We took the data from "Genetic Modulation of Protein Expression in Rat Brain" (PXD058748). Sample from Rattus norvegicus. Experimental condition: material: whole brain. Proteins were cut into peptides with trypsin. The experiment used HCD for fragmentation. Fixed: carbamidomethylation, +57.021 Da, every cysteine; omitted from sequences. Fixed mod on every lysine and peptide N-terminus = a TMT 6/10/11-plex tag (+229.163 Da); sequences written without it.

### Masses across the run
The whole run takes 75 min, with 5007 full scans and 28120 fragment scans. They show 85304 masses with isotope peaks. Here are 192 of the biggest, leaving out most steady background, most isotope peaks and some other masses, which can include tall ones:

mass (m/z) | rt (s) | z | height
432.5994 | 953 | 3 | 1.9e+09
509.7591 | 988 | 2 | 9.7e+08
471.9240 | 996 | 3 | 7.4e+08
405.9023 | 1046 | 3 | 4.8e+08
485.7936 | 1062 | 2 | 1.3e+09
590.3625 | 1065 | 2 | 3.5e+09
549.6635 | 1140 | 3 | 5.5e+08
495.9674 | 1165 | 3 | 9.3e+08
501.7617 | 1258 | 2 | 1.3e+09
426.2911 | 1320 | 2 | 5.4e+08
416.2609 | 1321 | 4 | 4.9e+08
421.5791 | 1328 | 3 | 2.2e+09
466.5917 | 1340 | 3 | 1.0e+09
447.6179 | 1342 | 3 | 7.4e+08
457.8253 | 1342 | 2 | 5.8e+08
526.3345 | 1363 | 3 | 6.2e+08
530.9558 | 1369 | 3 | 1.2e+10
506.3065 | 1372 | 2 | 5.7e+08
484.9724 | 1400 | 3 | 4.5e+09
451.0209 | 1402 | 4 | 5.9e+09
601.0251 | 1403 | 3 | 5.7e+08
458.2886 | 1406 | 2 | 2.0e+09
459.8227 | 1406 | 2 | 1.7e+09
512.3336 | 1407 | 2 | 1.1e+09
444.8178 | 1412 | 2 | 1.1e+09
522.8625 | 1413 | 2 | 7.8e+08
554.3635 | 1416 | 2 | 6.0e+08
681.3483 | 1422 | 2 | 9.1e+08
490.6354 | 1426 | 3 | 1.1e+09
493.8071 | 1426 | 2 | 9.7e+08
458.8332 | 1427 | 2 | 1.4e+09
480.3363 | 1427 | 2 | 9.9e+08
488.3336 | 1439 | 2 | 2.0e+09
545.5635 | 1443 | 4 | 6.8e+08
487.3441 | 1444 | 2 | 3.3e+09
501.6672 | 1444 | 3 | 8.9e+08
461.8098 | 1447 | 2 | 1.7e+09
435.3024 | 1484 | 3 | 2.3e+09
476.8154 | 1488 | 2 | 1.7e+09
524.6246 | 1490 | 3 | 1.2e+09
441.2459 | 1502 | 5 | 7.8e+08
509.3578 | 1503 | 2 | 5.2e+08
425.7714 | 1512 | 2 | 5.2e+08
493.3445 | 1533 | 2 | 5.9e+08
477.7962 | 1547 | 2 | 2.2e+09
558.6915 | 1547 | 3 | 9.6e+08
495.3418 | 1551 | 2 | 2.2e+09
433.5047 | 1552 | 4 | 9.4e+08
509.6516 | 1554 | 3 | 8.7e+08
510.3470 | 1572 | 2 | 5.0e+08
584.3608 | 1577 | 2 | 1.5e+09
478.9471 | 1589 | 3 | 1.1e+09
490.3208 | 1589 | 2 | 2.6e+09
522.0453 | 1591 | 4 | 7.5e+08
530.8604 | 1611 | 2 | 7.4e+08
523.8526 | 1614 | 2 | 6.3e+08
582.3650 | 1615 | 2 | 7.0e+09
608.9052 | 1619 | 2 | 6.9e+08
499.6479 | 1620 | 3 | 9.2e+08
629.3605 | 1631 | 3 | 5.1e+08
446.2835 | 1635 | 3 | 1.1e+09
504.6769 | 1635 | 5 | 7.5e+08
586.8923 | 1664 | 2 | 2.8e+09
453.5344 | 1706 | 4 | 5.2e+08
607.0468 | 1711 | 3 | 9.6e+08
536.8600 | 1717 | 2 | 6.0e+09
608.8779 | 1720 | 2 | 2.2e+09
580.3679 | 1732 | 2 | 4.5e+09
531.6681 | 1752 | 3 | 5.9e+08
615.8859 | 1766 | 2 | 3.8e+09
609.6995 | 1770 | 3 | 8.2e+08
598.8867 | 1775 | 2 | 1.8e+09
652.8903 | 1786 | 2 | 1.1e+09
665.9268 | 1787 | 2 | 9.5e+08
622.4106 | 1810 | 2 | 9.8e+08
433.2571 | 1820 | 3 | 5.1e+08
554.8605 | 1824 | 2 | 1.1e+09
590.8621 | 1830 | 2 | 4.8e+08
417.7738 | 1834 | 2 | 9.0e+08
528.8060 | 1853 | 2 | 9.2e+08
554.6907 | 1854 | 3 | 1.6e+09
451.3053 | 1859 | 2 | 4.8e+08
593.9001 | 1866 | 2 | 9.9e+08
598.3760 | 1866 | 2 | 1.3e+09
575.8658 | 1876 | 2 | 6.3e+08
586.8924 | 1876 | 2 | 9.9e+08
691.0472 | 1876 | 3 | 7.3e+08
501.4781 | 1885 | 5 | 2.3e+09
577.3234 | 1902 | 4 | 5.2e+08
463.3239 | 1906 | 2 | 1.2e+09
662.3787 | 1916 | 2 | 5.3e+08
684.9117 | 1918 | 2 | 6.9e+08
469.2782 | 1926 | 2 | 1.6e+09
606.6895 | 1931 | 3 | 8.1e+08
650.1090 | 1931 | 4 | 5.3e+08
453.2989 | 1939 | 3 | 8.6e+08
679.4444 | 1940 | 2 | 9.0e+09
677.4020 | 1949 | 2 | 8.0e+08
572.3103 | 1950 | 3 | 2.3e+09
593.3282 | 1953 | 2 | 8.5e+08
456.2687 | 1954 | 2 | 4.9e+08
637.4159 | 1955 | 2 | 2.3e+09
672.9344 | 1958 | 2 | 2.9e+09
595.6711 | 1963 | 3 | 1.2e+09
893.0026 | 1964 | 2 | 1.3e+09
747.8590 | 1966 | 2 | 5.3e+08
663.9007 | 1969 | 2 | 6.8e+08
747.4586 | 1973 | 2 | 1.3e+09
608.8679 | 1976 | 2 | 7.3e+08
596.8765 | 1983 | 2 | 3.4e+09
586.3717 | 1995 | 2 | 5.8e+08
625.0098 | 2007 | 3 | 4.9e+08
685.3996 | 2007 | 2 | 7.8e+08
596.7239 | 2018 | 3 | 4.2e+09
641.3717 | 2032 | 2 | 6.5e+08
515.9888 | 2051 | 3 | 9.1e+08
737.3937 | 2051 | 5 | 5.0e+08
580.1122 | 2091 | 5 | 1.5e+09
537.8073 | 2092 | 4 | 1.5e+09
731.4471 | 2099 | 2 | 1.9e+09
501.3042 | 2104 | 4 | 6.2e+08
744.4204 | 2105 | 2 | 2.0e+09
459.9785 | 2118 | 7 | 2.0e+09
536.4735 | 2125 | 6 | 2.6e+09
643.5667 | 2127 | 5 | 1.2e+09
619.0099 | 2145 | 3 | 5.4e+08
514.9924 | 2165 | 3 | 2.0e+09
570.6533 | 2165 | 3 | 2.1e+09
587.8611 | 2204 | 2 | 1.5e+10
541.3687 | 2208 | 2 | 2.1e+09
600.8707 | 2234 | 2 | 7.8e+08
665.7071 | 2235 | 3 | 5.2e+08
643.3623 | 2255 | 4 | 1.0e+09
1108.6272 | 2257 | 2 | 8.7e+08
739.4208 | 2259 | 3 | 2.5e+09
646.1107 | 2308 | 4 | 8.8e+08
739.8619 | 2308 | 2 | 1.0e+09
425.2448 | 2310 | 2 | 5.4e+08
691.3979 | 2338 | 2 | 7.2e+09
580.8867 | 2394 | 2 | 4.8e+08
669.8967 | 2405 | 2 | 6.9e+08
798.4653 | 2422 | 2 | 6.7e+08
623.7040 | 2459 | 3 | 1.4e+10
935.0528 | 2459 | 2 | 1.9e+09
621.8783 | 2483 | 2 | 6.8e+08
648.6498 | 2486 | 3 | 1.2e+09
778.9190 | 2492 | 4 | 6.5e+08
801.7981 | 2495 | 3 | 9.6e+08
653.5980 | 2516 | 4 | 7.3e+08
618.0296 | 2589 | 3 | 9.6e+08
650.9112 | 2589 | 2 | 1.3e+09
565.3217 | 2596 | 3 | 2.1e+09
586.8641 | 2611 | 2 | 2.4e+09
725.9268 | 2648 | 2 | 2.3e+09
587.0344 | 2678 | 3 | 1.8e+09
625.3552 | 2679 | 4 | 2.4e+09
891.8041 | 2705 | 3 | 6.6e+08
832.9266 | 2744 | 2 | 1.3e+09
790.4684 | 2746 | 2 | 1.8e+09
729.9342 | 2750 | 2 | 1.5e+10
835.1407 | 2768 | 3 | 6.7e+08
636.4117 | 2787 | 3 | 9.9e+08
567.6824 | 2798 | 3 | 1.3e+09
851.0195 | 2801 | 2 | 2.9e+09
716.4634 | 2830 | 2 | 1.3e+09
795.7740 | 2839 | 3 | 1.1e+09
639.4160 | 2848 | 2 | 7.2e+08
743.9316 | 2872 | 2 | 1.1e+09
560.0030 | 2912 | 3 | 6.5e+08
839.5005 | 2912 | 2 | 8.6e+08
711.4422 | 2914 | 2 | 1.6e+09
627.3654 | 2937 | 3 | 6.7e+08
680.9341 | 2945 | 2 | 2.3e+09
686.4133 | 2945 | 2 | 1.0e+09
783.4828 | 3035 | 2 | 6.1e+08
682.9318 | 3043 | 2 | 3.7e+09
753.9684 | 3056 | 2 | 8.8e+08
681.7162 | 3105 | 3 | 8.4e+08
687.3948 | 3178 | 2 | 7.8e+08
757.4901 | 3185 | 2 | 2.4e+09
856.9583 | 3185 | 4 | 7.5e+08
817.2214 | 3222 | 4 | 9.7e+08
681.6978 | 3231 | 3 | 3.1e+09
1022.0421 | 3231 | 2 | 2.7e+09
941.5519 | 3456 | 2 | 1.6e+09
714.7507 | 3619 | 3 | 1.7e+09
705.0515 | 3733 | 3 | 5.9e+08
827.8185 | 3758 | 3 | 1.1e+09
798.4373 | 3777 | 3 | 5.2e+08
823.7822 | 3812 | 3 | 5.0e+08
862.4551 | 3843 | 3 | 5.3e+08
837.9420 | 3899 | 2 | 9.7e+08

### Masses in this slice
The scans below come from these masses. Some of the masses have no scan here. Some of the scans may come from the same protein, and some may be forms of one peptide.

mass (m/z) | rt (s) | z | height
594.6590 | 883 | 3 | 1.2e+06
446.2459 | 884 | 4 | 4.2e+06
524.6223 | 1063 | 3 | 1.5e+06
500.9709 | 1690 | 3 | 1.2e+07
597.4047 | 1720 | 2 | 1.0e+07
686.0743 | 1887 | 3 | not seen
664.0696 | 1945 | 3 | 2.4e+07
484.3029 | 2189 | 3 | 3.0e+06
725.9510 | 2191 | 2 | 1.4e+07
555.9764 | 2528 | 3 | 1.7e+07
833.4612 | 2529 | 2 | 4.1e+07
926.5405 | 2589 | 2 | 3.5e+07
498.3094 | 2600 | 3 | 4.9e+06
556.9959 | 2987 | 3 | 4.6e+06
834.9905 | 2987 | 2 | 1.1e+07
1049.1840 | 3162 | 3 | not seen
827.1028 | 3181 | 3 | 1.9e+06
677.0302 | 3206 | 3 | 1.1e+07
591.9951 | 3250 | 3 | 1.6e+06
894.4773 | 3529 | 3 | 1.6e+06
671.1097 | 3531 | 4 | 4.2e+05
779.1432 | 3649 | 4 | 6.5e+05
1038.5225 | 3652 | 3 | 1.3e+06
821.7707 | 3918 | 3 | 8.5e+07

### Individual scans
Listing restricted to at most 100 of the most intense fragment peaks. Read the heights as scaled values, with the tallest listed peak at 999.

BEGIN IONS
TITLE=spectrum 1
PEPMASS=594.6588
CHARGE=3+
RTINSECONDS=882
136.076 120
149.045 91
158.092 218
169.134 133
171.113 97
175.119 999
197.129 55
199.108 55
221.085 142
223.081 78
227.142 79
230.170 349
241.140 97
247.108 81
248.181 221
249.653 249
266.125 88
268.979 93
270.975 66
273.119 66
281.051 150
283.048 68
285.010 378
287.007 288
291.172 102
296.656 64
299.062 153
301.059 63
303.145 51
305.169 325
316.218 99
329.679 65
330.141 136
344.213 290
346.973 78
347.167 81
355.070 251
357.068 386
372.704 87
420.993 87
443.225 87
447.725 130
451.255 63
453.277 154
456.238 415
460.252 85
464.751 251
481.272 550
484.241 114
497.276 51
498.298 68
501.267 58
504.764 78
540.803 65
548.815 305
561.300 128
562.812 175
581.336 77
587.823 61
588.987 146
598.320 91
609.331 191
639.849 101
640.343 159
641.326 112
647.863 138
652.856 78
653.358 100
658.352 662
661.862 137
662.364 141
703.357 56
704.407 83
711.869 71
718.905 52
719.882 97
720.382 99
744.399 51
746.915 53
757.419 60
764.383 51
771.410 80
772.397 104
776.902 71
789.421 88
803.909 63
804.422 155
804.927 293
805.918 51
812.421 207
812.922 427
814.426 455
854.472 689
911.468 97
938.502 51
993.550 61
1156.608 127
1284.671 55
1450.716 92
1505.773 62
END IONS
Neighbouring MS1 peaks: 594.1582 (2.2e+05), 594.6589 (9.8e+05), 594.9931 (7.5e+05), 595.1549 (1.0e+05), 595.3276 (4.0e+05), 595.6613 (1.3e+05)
Hits:
- NHQYRPVPTLGDR 0.99
From: Glycoprotein m6b (Gpm6b, A0A0G2JZB8)
Peak annotations:
imm Y 136.076
y1-NH3 158.092
internal-PV-CO 169.134
internal-LG 171.113
y1 175.119
internal-PV 197.129
internal-PT 199.108
whole tag 230.170
b2++ 241.140
internal-HQ 266.125
y2-NH3 273.119
b3-NH3++ 296.656
b3++ 305.169
a1 316.218
y6++ 329.679
y3-NH3 330.141
b1 344.213
y3 347.167
y4-NH3 443.225
a2 453.277
b5-NH3++ 456.238
y4 460.252
b5++ 464.751
b2 481.272
internal-PTLGD 484.241
y9-NH3++ 497.276
b6-NH3++ 504.764
y5 561.300
b7++ 562.812
a3 581.336
precursor-NH3+++ 588.987
b3 609.331
y6-H2O 640.343
y6-NH3 641.326
b9-H2O++ 652.856
b9-H2O++ M+1 653.358
y6 658.352
b9++ 661.862
b9++ M+1 662.364
y12++ 719.882
y12++ M+1 720.382
a4 744.399
b11++ 746.915
y7 757.419
b4 772.397
b12++ 804.422
b12++ M+1 804.927
y8 854.472
b5-NH3 911.468
y9-NH3 993.550
y10-NH3 1156.608
y11-NH3 1284.671

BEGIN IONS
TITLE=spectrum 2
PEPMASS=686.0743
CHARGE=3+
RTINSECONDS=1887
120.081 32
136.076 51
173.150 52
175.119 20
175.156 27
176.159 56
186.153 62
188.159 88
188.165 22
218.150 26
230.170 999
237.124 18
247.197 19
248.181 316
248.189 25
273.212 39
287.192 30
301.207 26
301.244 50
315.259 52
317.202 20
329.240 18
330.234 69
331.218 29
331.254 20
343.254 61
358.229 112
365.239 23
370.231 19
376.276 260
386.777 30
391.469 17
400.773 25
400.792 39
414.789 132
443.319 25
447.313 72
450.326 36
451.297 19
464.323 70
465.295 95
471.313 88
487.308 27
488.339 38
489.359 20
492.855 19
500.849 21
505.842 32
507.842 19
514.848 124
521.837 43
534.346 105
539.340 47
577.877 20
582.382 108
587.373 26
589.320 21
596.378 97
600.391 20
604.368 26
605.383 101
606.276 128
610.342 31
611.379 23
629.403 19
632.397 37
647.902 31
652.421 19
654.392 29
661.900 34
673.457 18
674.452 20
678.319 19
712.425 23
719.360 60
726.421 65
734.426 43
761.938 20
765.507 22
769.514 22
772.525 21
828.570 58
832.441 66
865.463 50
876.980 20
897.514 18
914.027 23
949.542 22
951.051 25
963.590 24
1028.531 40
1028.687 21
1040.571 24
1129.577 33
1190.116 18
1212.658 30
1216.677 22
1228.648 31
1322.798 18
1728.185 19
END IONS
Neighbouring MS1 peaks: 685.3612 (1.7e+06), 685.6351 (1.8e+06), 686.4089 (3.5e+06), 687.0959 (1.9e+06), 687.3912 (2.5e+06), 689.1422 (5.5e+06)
Hits:
- QLKVTYMEASAK 0.99
From: RCG40097 (Rras2, F7ESH4)
Peak annotations:
imm Y 136.076
whole tag 230.170
a1 330.234
b1 358.229
y1 376.276
b3++ 414.789
a2 443.319
y2 447.313
b4++ 464.323
b2 471.313
b5-H2O++ 505.842
b5++ 514.848
y3 534.346
y4-H2O 587.373
b6++ 596.378
y4 605.383
b7++ 661.900
b8++ 726.421
y5 734.426
b9++ 761.938
b3 828.570
y6 865.463
y7 1028.531
b5 1028.687
y8 1129.577
y9 1228.648
b7 1322.798

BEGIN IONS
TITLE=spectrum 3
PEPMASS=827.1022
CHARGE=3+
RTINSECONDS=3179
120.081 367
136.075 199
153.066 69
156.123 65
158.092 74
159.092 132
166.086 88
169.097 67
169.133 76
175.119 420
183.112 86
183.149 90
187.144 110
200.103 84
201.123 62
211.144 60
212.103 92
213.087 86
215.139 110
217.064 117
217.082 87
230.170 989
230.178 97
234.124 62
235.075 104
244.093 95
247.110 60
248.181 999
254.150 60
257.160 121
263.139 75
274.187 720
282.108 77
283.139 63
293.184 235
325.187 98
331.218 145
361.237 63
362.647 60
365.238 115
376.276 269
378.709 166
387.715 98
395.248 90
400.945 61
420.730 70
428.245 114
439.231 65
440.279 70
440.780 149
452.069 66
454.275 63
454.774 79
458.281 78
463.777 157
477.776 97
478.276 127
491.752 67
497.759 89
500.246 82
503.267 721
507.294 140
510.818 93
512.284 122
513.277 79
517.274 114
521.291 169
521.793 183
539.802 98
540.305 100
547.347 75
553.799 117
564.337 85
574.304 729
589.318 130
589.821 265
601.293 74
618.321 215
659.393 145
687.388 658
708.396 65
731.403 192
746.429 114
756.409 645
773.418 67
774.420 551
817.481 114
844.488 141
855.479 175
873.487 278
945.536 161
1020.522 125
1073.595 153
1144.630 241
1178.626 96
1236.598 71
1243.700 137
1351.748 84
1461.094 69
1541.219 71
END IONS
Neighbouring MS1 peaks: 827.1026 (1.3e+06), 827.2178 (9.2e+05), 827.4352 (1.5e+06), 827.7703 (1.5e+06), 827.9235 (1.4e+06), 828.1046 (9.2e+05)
Hits:
- TGDAISVM(+15.99)SEVAQTLLTQDVR 0.99
From: 1-acyl-sn-glycerol-3-phosphate acyltransferase (Agpat1, F7EQT9)
Peak annotations:
y1-NH3 158.092
y1 175.119
internal-IS-H2O 183.112
internal-TL-CO 187.144
internal-AQ 200.103
internal-IS 201.123
internal-TL 215.139
internal-M(+15.99)S-H2O 217.064
internal-SE 217.082
whole tag 230.170
internal-M(+15.99)S 235.075
internal-QD 244.093
internal-VM(+15.99) 247.110
y2-NH3 257.160
y2 274.187
b1 331.218
y4-NH3 500.246
b3 503.267
y4 517.274
b4 574.304
y5-NH3 601.293
y5 618.321
a5 659.393
b5 687.388
y6 731.403
a6 746.429
b6-H2O 756.409
b6 774.420
y7 844.488
b7-H2O 855.479
b7 873.487
y8 945.536
b8 1020.522
y9 1073.595
y10 1144.630
b10 1236.598
y11 1243.700

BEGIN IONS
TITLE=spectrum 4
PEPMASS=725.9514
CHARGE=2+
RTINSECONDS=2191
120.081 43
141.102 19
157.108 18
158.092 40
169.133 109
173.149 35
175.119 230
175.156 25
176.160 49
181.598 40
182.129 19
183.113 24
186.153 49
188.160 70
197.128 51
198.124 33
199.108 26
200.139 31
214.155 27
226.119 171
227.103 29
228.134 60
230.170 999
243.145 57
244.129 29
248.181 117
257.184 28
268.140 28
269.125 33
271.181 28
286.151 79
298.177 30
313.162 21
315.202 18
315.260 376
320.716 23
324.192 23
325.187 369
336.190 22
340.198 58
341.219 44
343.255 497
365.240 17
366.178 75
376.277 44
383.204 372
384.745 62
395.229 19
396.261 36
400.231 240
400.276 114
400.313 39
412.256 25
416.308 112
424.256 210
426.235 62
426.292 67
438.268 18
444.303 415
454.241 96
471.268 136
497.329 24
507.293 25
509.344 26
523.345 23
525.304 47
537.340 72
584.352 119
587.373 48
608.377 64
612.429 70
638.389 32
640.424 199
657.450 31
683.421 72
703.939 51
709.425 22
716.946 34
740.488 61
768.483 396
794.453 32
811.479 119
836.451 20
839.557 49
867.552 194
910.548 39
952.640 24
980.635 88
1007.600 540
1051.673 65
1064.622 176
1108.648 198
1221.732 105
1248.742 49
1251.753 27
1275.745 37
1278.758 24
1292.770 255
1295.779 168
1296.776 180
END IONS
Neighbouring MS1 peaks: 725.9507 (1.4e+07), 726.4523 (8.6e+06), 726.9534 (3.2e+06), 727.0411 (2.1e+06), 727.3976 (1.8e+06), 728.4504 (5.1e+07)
Hits:
- LTPVQVLAPQR 0.99
From: Leucine-rich repeat LGI family, member 4 (Lgi4, F7FDT1)
Peak annotations:
y1-H2O 157.108
y1-NH3 158.092
internal-PV-CO 169.133
y1 175.119
internal-PV 197.128
internal-PQ-CO 198.124
internal-TP 199.108
internal-VQ-CO 200.139
internal-PQ 226.119
internal-VQ 228.134
whole tag 230.170
y2-NH3 286.151
internal-TPV 298.177
a1 315.260
internal-PVQ 325.187
internal-QVL 341.219
b1 343.255
y3-NH3 383.204
y3 400.231
internal-QVLA 412.256
a2 416.308
internal-PVQV 424.256
internal-TPVQ 426.235
b2-H2O 426.292
b2 444.303
y4-NH3 454.241
y4 471.268
b3-H2O 523.345
internal-PVQVL 537.340
y5 584.352
internal-PVQVLA 608.377
a4 612.429
b4 640.424
y6 683.421
precursor-H2O++ 716.946
a5 740.488
b5 768.483
y7-NH3 794.453
y7 811.479
a6 839.557
b6 867.552
y8 910.548
a7 952.640
b7 980.635
y9 1007.600
b8 1051.673
y10 1108.648

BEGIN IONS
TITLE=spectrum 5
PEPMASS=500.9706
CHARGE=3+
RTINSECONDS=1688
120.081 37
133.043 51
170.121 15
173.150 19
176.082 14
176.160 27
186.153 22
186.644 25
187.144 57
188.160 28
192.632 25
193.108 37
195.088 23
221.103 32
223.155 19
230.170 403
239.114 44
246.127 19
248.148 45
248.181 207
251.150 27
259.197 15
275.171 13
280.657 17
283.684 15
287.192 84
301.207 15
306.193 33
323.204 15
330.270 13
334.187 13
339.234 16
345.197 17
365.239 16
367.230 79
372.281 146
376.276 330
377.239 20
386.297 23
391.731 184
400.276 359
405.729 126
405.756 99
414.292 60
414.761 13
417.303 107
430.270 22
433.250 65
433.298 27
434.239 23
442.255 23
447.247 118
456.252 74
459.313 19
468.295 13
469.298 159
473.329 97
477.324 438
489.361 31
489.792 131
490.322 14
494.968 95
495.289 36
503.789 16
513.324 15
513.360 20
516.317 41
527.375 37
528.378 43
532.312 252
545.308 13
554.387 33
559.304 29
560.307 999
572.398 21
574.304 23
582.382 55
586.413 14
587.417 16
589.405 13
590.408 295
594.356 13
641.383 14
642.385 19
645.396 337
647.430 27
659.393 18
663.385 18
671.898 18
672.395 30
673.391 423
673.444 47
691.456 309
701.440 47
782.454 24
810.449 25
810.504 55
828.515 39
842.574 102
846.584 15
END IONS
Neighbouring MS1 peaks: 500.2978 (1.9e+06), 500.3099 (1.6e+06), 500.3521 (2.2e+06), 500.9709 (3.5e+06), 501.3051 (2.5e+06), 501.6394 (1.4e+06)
Hits:
- GICIHTLTK 0.99
From: F-box-like/WD repeat-containing protein TBL1XR1 (Tbl1xr1, A6IHE1)
Peak annotations:
imm C(cam) 133.043
internal-HT-H2O 221.103
internal-IH-CO 223.155
whole tag 230.170
internal-HT 239.114
internal-IH 251.150
a1 259.197
b1 287.192
a2 372.281
y1 376.276
b2 400.276
b5++ 405.729
y5-H2O++ 405.756
y5++ 414.761
b6-H2O++ 447.247
b6++ 456.252
y2-H2O 459.313
y2 477.324
precursor-H2O+++ 494.968
b7-H2O++ 503.789
a3 532.312
b3 560.307
y3-H2O 572.398
y3 590.408
a4 645.396
b4 673.391
y4-H2O 673.444
y4 691.456
a5 782.454
b5 810.449
y5-H2O 810.504
y5 828.515

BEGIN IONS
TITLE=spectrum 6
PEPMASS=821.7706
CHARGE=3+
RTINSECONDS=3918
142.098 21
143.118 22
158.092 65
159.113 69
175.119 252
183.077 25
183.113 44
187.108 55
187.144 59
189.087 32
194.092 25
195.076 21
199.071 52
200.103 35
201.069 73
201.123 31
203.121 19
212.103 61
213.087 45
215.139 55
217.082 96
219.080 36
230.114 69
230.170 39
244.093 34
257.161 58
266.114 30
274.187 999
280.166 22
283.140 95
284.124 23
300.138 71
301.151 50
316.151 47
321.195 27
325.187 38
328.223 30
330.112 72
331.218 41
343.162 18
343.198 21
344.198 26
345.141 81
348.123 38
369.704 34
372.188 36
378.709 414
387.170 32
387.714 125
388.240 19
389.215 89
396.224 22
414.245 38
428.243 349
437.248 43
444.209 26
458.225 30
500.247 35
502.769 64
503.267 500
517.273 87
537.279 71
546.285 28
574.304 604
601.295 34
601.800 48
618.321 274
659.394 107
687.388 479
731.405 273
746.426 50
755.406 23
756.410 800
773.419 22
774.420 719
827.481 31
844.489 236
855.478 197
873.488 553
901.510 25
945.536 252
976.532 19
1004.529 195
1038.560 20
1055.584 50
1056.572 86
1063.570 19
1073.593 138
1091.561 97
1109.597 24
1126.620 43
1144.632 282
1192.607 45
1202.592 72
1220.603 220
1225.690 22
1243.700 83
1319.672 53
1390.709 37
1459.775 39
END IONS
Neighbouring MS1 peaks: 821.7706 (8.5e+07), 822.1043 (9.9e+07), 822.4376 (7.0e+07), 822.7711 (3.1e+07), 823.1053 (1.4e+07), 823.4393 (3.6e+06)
Against scan 3, this peptide measures about 15.99 Da lighter. The peaks in common include scan 3's y4, y5, y6, y7, y8, y9, y10 and y11. Moved by the same mass: scan 3's b8 to 1004.529, b10 to 1220.603.
Hits:
- TGDAISVMSEVAQTLLTQDVR 0.99
From: 1-acyl-sn-glycerol-3-phosphate acyltransferase (Agpat1, F7EQT9)
Peak annotations:
y1-NH3 158.092
internal-SV-CO 159.113
y1 175.119
internal-IS-H2O 183.113
internal-SV 187.108
internal-TL-CO 187.144
internal-SE-CO 189.087
internal-SE-H2O 199.071
internal-AQ 200.103
internal-MS-H2O 201.069
internal-IS 201.123
internal-QT-H2O 212.103
internal-TL 215.139
internal-SE 217.082
internal-MS 219.080
internal-QT 230.114
whole tag 230.170
internal-QD 244.093
y2-NH3 257.161
y2 274.187
y5-NH3++ 301.151
internal-SEV 316.151
internal-QTL-H2O 325.187
internal-TLL 328.223
internal-MSE-H2O 330.112
b1 331.218
internal-QDV 343.162
internal-QTL 343.198
internal-TQD 345.141
internal-MSE 348.123
y3-NH3 372.188
b2 388.240
y3 389.215
internal-TQDV 444.209
internal-LTQD 458.225
y4-NH3 500.247
b3 503.267
y4 517.273
b4 574.304
y5-NH3 601.295
y5 618.321
a5 659.394
b5 687.388
y6 731.405
a6 746.426
b6-H2O 756.410
b6 774.420
y7 844.489
b7-H2O 855.478
b7 873.488
y8 945.536
a8 976.532
b8 1004.529
y9-H2O 1055.584
y9-NH3 1056.572
a9 1063.570
y9 1073.593
b9 1091.561
y10-H2O 1126.620
y10 1144.632
a10 1192.607
b10-H2O 1202.592
b10 1220.603
y11-H2O 1225.690
y11 1243.700
b11 1319.672
b12 1390.709
y13 1459.775

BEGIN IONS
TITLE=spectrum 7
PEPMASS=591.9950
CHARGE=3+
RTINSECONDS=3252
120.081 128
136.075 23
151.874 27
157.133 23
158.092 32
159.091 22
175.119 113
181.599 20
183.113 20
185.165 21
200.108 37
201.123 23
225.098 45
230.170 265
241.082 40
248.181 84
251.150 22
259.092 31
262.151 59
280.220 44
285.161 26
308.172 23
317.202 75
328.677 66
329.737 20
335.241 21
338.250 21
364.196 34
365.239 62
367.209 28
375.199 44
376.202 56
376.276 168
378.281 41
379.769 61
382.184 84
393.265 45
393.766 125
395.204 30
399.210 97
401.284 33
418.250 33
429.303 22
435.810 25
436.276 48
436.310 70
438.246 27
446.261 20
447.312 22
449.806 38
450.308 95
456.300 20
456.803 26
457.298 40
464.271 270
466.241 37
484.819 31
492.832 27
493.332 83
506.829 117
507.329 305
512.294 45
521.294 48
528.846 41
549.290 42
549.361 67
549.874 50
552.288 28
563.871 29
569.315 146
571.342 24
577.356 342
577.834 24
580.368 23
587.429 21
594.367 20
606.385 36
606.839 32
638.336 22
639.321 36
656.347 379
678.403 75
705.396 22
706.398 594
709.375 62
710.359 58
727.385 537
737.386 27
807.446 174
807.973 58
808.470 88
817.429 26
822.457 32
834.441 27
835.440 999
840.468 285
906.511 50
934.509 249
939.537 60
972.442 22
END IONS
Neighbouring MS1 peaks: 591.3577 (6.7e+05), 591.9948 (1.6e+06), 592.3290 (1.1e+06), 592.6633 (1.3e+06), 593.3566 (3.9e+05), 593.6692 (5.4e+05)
Hits:
- SFLEEVLASGLHSR 0.99
From: Vacuolar protein sorting-associated protein 45 (Vps45, O08700)
Peak annotations:
imm F 120.081
y1-NH3 158.092
y1 175.119
y3++ 200.108
internal-HS 225.098
whole tag 230.170
internal-EE-H2O 241.082
internal-LH 251.150
internal-EE 259.092
y2 262.151
y5++ 285.161
internal-GLH 308.172
b1 317.202
y6++ 328.677
y7++ 364.196
y3-NH3 382.184
internal-SGLH 395.204
y3 399.210
a2 436.276
b2-H2O 446.261
b2 464.271
y4 512.294
a3 549.361
y5-NH3 552.288
y5 569.315
b3 577.356
y6-H2O 638.336
y6-NH3 639.321
y6 656.347
a4 678.403
b4 706.398
y7-H2O 709.375
y7-NH3 710.359
y7 727.385
a5 807.446
b5-H2O 817.429
y8-H2O 822.457
b5 835.440
y8 840.468
a6 906.511
b6 934.509
y9 939.537

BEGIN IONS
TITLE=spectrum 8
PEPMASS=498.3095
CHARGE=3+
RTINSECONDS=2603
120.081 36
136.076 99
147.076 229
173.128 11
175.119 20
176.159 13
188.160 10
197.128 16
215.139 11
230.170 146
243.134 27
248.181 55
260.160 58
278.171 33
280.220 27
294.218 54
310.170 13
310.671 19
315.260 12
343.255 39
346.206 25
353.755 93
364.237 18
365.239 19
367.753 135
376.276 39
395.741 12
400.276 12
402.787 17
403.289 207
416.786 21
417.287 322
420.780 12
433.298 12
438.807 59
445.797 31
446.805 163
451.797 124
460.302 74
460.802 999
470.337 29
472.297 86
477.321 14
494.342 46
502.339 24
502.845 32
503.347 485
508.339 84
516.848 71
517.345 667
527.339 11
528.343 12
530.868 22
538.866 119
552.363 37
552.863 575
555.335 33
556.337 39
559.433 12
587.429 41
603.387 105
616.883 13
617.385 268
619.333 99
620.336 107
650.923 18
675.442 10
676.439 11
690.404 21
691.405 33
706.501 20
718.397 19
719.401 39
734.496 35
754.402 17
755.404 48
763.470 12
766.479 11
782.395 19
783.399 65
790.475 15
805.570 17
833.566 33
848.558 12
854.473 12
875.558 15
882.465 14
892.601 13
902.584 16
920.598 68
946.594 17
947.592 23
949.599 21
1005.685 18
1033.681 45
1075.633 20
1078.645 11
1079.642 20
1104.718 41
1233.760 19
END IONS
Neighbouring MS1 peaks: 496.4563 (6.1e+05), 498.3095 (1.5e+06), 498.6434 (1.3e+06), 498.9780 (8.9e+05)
Hits:
- KFVSLAELQ 0.99
From: Epoxide hydrolase 1 (Ephx1, P07687)
Peak annotations:
imm F 120.081
y1 147.076
whole tag 230.170
y2-NH3 243.134
y2 260.160
b1++ 294.218
b2++ 367.753
b3++ 417.287
b4-H2O++ 451.797
b4++ 460.802
b5-H2O++ 508.339
b5++ 517.345
b6++ 552.863
a1 559.433
b1 587.429
b7++ 617.385
a2 706.501
b2 734.496
a3 805.570
b3 833.566
a4 892.601
b4-H2O 902.584
b4 920.598
a5 1005.685
b5 1033.681
b6 1104.718
b7 1233.760

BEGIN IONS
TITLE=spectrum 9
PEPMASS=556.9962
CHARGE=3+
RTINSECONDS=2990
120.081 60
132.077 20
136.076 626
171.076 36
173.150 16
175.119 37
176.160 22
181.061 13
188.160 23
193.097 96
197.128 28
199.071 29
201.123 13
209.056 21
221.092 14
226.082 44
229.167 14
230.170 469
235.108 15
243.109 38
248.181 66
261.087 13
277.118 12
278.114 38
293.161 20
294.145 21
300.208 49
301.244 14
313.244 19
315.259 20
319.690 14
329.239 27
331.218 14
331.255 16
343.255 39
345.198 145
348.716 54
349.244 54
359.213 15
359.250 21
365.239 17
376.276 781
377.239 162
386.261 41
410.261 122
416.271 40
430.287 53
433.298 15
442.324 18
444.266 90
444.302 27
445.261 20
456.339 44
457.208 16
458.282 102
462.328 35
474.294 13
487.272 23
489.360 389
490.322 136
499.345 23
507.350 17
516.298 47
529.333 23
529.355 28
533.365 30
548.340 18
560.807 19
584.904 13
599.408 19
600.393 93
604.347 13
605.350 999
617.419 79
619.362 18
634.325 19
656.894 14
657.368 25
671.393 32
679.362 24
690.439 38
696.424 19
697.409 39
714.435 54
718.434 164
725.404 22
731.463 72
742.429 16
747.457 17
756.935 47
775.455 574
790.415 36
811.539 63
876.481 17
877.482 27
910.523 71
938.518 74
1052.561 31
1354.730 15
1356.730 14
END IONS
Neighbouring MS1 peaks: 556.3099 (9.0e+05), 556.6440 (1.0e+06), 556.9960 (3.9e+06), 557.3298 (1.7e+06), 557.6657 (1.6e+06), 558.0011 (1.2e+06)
Hits:
- FLDIGYNQLK 0.99
From: Leucine-rich repeat transmembrane neuronal protein 1 (Lrrtm1, D4A6D8)
Peak annotations:
imm F 120.081
imm Y 136.076
internal-GY-CO 193.097
internal-GY 221.092
whole tag 230.170
internal-NQ 243.109
internal-YN 278.114
a1 349.244
y1-NH3 359.250
y1 376.276
b1 377.239
a2 462.328
y2 489.360
b2 490.322
y3-H2O 599.408
y3-NH3 600.393
b3 605.350
y3 617.419
a4 690.439
y4-NH3 714.435
b4 718.434
y4 731.463
a5 747.457
b5 775.455
a6 910.523
b6 938.518
b7 1052.561

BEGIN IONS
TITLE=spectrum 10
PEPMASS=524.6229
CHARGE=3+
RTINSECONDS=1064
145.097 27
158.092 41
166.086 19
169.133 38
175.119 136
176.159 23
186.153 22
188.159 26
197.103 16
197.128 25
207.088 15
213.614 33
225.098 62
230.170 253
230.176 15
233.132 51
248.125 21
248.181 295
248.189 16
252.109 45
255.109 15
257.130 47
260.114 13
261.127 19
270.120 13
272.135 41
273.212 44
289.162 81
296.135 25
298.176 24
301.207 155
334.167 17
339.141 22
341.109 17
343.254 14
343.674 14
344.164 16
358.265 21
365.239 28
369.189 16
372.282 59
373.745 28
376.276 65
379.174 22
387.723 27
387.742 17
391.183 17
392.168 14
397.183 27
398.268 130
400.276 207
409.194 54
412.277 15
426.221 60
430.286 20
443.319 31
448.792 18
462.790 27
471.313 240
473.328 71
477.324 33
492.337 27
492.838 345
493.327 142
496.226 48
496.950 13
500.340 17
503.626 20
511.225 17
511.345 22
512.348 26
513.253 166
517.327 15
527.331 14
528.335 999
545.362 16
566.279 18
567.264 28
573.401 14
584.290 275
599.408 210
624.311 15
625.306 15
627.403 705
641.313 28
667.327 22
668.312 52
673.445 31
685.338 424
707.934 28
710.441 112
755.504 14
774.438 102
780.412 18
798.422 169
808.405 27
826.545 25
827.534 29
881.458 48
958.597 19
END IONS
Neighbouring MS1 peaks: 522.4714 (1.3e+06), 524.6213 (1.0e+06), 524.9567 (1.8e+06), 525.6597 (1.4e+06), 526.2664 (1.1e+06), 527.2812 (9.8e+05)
Hits:
- AVAGVM(+15.99)ITASHNR 0.99
From: RCG40012, isoform CRA_a (Pgm2l1, A6I6M0)
Peak annotations:
y1-NH3 158.092
y1 175.119
internal-SH-CO 197.103
internal-SH-H2O 207.088
y3++ 213.614
internal-SH 225.098
whole tag 230.170
internal-M(+15.99)I-CO 233.132
y4-H2O++ 248.125
internal-HN 252.109
y4++ 257.130
internal-M(+15.99)I 261.127
y2-NH3 272.135
a1 273.212
y2 289.162
internal-ASH 296.135
b1 301.207
y6-H2O++ 334.167
internal-SHN 339.141
a2 372.282
internal-TASH 397.183
b2 400.276
y3-NH3 409.194
y3 426.221
a3 443.319
b3 471.313
y4-NH3 496.226
a4 500.340
y4 513.253
b4 528.335
y5-H2O 566.279
y5-NH3 567.264
y5 584.290
a5 599.408
b5 627.403
y6-H2O 667.327
y6-NH3 668.312
y6 685.338
b6-CH4SO 710.441
b6 774.438
y7-H2O 780.412
y7 798.422
y8-CH4SO 881.458

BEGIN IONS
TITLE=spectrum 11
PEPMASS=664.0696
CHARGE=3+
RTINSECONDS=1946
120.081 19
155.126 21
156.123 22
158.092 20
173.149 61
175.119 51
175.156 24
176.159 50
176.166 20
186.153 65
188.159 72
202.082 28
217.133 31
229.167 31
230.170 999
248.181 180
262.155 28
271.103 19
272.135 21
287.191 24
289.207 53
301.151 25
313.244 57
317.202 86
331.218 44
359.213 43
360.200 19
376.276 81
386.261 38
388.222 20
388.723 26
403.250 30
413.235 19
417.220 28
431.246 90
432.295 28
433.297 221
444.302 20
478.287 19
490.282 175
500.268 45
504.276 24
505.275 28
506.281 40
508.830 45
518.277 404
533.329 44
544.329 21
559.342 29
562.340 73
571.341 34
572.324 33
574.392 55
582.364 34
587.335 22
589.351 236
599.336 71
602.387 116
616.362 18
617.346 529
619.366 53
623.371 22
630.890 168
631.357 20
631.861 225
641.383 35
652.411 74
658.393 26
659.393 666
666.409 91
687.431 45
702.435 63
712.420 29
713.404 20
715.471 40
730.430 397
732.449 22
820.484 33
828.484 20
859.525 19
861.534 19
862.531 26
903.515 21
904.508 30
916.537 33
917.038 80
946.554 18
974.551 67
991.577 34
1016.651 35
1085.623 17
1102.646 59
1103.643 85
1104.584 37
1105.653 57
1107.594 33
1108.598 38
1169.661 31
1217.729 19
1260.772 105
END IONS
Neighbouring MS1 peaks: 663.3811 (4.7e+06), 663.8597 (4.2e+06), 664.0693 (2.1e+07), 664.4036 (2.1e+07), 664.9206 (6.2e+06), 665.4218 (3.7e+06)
Hits:
- SNSVLPFKPEGK 0.99
From: Immunoglobulin superfamily containing leucine-rich repeat protein 2 (Islr2, M0R4G0)
Peak annotations:
imm F 120.081
internal-NS 202.082
whole tag 230.170
a1 289.207
internal-NSV 301.151
b1 317.202
y1 376.276
a2 403.250
b2-H2O 413.235
b2 431.246
y2 433.297
a3 490.282
b3-H2O 500.268
y5++ 508.830
b3 518.277
y3-H2O 544.329
y3 562.340
y6++ 582.364
a4 589.351
b4-H2O 599.336
internal-PFK 602.387
b4 617.346
y7++ 630.890
y4-H2O 641.383
precursor-NH3+++ 658.393
y4 659.393
b8++ 666.409
y8++ 687.431
a5 702.435
b5-H2O 712.420
b5-NH3 713.404
internal-LPFK 715.471
b5 730.430
internal-PFKPE 828.484
a7 946.554
b7 974.551
y5 1016.651
y7 1260.772

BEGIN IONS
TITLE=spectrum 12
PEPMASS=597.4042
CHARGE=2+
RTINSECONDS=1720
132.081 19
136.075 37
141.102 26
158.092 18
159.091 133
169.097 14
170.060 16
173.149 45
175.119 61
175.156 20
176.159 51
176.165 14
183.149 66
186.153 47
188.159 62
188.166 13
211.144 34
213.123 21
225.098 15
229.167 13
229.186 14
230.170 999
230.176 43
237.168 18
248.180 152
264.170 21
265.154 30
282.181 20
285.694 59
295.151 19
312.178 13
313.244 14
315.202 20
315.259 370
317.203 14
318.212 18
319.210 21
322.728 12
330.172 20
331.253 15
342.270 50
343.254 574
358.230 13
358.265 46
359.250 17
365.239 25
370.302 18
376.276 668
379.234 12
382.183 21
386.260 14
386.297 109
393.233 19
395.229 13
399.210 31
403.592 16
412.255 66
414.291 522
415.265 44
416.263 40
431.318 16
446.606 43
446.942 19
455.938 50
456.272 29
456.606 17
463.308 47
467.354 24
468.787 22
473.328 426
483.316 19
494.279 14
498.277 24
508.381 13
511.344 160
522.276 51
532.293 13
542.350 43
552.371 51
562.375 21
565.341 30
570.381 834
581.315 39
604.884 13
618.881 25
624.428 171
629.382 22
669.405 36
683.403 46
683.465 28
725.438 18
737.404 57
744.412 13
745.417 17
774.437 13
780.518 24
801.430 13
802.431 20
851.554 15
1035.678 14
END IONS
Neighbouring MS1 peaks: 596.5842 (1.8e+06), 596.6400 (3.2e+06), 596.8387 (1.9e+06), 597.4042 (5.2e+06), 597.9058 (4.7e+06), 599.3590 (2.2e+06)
Hits:
- LAPIPPK 0.99
From: Rho GTPase-activating protein 44 (Arhgap44, F1LQX4)
Peak annotations:
internal-AP-CO 141.102
internal-AP 169.097
internal-PI-CO 183.149
internal-PI 211.144
whole tag 230.170
internal-API 282.181
a1 315.259
b1 343.254
y1-H2O 358.265
y1-NH3 359.250
y1 376.276
internal-APIP 379.234
a2 386.297
b2 414.291
y2 473.328
b3 511.344
y3-H2O 552.371
y3 570.381
b4 624.428
y4 683.465
y5 780.518
y6 851.554

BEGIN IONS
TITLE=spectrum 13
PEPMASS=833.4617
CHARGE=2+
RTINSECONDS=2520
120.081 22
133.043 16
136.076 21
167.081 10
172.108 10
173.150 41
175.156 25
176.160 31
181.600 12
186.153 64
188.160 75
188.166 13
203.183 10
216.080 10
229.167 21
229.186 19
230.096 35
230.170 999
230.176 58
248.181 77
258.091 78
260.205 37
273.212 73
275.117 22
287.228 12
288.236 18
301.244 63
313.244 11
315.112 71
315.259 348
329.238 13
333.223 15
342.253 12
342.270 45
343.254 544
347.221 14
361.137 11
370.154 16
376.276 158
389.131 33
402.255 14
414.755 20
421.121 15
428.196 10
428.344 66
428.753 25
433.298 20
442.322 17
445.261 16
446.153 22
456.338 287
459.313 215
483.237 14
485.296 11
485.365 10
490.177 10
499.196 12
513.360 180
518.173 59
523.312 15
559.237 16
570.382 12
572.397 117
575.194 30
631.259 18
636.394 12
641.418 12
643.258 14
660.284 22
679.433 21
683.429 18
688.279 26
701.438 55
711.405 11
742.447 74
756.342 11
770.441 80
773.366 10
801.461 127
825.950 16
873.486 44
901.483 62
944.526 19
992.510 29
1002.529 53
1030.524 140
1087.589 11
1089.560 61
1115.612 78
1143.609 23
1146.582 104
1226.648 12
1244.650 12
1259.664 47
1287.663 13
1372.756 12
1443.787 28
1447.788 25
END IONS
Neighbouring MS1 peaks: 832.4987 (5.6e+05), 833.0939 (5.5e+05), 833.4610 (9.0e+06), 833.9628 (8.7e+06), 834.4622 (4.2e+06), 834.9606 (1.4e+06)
Hits:
- LLGPCMEIM(+15.99)K 0.99
From: cAMP-dependent protein kinase type II-beta regulatory subunit (Prkar2b, P12369)
Peak annotations:
imm C(cam) 133.043
whole tag 230.170
internal-GPC 315.112
a1 315.259
b1 343.254
y1 376.276
internal-PCM 389.131
internal-CME 421.121
internal-LGPC 428.196
a2 428.344
internal-GPCM 446.153
b2 456.338
y2-CH4SO 459.313
a3 485.365
b3 513.360
internal-PCME 518.173
y2 523.312
y3-CH4SO 572.397
internal-PCMEI 631.259
y3 636.394
y4-CH4SO 701.438
a5 742.447
b5 770.441
precursor-CH4SO++ 801.461
a6 873.486
b6 901.483
y6-CH4SO 992.510
a7 1002.529
b7 1030.524
y7-CH4SO 1089.560
a8 1115.612
b8 1143.609
y8-CH4SO 1146.582
b9-CH4SO 1226.648
y9-CH4SO 1259.664

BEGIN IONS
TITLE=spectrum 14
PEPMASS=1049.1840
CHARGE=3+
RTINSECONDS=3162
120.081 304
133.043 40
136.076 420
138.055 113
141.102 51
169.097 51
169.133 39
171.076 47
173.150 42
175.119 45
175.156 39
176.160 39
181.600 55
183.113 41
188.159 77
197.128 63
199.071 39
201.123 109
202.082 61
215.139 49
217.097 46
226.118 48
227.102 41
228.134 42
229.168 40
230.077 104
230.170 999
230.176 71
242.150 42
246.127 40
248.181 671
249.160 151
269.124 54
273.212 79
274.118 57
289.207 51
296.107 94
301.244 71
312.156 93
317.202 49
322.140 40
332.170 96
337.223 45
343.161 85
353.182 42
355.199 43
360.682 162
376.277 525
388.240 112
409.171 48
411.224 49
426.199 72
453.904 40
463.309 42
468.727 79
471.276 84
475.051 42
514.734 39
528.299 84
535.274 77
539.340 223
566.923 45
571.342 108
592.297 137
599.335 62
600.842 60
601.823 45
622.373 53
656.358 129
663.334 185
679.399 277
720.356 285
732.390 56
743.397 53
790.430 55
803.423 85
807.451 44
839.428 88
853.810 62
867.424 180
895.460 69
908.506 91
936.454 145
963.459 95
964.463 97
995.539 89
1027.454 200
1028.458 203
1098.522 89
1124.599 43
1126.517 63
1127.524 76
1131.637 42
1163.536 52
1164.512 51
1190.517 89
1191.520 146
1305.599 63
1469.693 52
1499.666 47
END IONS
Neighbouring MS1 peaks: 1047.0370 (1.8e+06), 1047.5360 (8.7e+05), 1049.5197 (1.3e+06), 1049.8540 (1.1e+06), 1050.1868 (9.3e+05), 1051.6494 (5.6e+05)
Hits:
- SAM(+15.99)GAGFCYINDLTVIQSTQGM(+15.99)YK 0.99
From: RCG40012, isoform CRA_a (Pgm2l1, A6I6M0)
Peak annotations:
imm F 120.081
imm C(cam) 133.043
imm Y 136.076
whole tag 230.170
a1 289.207
b1 317.202
internal-IND 343.161
y1 376.277
b2 388.240
b3-CH4SO 471.276
b4-CH4SO 528.299
b3 535.274
y2 539.340
b4 592.297
b5-CH4SO 599.335
y3-CH4SO 622.373
b6-CH4SO 656.358
b5 663.334
y4-CH4SO 679.399
b6 720.356
y4 743.397
b7-CH4SO 803.423
a7 839.428
b7 867.424
y6-CH4SO 908.506
b8-CH4SO 963.459
b8-CH4SO M+1 964.463
y7-CH4SO 995.539
b8 1027.454
b8 M+1 1028.458
b9-CH4SO 1126.517
b9-CH4SO M+1 1127.524
b9 1190.517

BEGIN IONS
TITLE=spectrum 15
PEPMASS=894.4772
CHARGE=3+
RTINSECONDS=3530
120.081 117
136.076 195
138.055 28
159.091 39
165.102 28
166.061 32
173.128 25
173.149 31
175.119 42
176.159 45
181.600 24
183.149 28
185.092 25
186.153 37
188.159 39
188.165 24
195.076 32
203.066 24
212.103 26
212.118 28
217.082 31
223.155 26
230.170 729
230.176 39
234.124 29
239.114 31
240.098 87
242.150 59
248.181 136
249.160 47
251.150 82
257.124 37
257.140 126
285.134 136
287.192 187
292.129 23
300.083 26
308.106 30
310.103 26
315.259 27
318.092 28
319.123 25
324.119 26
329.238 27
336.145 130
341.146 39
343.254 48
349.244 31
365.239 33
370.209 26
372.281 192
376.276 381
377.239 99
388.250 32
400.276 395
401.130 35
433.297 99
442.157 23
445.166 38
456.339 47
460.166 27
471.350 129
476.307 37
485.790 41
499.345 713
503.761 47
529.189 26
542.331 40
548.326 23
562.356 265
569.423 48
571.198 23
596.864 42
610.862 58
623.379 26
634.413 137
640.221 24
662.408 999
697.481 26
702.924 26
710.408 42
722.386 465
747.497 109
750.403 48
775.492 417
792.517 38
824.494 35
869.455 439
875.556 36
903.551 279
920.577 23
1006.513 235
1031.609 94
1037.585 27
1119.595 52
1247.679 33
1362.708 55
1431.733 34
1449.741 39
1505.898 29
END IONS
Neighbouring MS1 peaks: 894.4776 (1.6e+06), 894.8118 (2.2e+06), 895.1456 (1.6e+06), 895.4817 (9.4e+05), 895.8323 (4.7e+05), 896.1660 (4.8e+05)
Hits:
- GLVYIQQTDDSLIHFCWK 0.99
From: Proteasomal ubiquitin receptor ADRM1 (Adrm1, Q9JMB5)
Peak annotations:
imm F 120.081
imm Y 136.076
imm W 159.091
internal-DS 203.066
internal-TD 217.082
internal-IH-CO 223.155
whole tag 230.170
internal-IQ 242.150
internal-IH 251.150
internal-QQ 257.124
internal-HF-CO 257.140
internal-HF 285.134
b1 287.192
internal-DDS-H2O 300.083
internal-FC 308.106
internal-DDS 318.092
internal-IQQ 370.209
a2 372.281
y1 376.276
b2 400.276
internal-HFC 445.166
internal-QTDD 460.166
a3 471.350
b3 499.345
y5++ 503.761
y2 562.356
a4 634.413
b4 662.408
y3 722.386
a5 747.497
b5 775.492
y4 869.455
a6 875.556
b6 903.551
y5 1006.513
b7 1031.609
y6 1119.595
b9 1247.679
b10 1362.708
b11-H2O 1431.733
b11 1449.741

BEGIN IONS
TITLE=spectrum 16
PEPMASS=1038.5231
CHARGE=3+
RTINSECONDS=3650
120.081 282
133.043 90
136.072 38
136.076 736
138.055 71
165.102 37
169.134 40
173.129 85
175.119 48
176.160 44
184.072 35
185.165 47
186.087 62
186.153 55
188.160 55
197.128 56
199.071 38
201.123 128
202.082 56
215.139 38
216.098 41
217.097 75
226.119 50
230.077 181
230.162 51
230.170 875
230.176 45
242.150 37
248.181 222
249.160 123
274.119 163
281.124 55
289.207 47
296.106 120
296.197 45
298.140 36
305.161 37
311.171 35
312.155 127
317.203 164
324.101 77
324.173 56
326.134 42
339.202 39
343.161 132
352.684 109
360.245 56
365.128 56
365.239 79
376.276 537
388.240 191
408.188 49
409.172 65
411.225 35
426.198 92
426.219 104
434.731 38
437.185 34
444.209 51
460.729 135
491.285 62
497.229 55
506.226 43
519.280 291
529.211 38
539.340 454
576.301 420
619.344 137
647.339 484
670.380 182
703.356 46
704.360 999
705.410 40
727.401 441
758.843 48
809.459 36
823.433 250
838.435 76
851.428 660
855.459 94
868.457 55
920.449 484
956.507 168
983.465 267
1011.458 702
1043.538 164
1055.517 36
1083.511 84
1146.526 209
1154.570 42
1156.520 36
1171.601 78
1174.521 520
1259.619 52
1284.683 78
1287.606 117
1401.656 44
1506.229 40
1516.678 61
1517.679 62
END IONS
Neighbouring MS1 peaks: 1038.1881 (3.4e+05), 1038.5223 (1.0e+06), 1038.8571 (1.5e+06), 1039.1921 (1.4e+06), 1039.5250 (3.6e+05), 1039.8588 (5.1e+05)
Compared with scan 14, the neutral mass is about 31.98 Da lighter. Shared peaks include that scan's b1, b2, y1 and y2.
Hits:
- SAMGAGFCYINDLTVIQSTQGMYK 0.99
From: RCG40012, isoform CRA_a (Pgm2l1, A6I6M0)
Peak annotations:
imm F 120.081
imm C(cam) 133.043
imm Y 136.076
internal-TV-CO 173.129
internal-QG 186.087
internal-LT-H2O 197.128
internal-TV 201.123
internal-ND-CO 202.082
internal-LT 215.139
internal-QS 216.098
internal-ND 230.077
whole tag 230.170
internal-IQ 242.150
a1 289.207
internal-CY-CO 296.106
b1 317.203
internal-CY 324.101
internal-IND 343.161
a2 360.245
internal-GFC 365.128
y1 376.276
b2 388.240
internal-CYI 437.185
internal-NDLT 444.209
a3 491.285
internal-YIND 506.226
b3 519.280
y2 539.340
b4 576.301
a5 619.344
b5 647.339
y3 670.380
b6 704.360
y4 727.401
a7 823.433
y5-NH3 838.435
b7 851.428
y5 855.459
y6 956.507
a8 983.465
b8 1011.458
y7 1043.538
a9 1146.526
y8-NH3 1154.570
b9-H2O 1156.520
y8 1171.601
b9 1174.521
a10 1259.619
y9 1284.683
b10 1287.606
b11 1401.656
b12 1516.678
b12 M+1 1517.679

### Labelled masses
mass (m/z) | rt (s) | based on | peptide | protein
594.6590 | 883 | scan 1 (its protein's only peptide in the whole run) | NHQYRPVPTLGDR | Gpm6b (rests on one peptide)
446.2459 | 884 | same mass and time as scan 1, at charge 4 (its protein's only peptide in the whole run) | NHQYRPVPTLGDR | Gpm6b (rests on one peptide)
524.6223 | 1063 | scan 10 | AVAGVM(+15.99)ITASHNR | Pgm2l1
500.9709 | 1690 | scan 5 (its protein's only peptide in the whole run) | GICIHTLTK | Tbl1xr1 (rests on one peptide)
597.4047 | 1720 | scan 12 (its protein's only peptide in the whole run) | LAPIPPK | Arhgap44 (rests on one peptide)
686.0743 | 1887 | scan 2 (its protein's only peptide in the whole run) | QLKVTYMEASAK | Rras2 (rests on one peptide)
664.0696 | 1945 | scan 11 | SNSVLPFKPEGK | Islr2
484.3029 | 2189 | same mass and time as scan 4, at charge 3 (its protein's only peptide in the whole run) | LTPVQVLAPQR | Lgi4 (rests on one peptide)
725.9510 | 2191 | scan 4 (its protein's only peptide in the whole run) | LTPVQVLAPQR | Lgi4 (rests on one peptide)
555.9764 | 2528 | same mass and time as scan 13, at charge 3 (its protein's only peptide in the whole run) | LLGPCMEIM(+15.99)K | Prkar2b (rests on one peptide)
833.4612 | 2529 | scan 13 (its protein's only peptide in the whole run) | LLGPCMEIM(+15.99)K | Prkar2b (rests on one peptide)
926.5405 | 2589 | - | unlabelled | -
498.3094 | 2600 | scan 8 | KFVSLAELQ | Ephx1
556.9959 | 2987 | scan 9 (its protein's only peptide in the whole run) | FLDIGYNQLK | Lrrtm1 (rests on one peptide)
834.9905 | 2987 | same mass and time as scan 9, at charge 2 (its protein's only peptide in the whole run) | FLDIGYNQLK | Lrrtm1 (rests on one peptide)
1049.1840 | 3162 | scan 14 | SAM(+15.99)GAGFCYINDLTVIQSTQGM(+15.99)YK | Pgm2l1
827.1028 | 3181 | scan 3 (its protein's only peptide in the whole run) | TGDAISVM(+15.99)SEVAQTLLTQDVR | Agpat1 (rests on one peptide)
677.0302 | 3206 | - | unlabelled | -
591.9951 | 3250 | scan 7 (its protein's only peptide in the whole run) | SFLEEVLASGLHSR | Vps45 (rests on one peptide)
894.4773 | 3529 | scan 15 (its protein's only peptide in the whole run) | GLVYIQQTDDSLIHFCWK | Adrm1 (rests on one peptide)
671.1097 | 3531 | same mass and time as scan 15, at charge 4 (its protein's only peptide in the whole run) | GLVYIQQTDDSLIHFCWK | Adrm1 (rests on one peptide)
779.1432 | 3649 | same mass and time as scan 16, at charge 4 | SAMGAGFCYINDLTVIQSTQGMYK | Pgm2l1
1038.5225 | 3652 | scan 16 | SAMGAGFCYINDLTVIQSTQGMYK | Pgm2l1
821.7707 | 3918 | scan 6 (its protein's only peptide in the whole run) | TGDAISVMSEVAQTLLTQDVR | Agpat1 (rests on one peptide)

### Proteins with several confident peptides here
- Scans 10, 14 and 16: 2 peptides of RCG40012, isoform CRA_a (Pgm2l1, A6I6M0). These scans cover residues 74-97 and 166-178 of its 621 residues.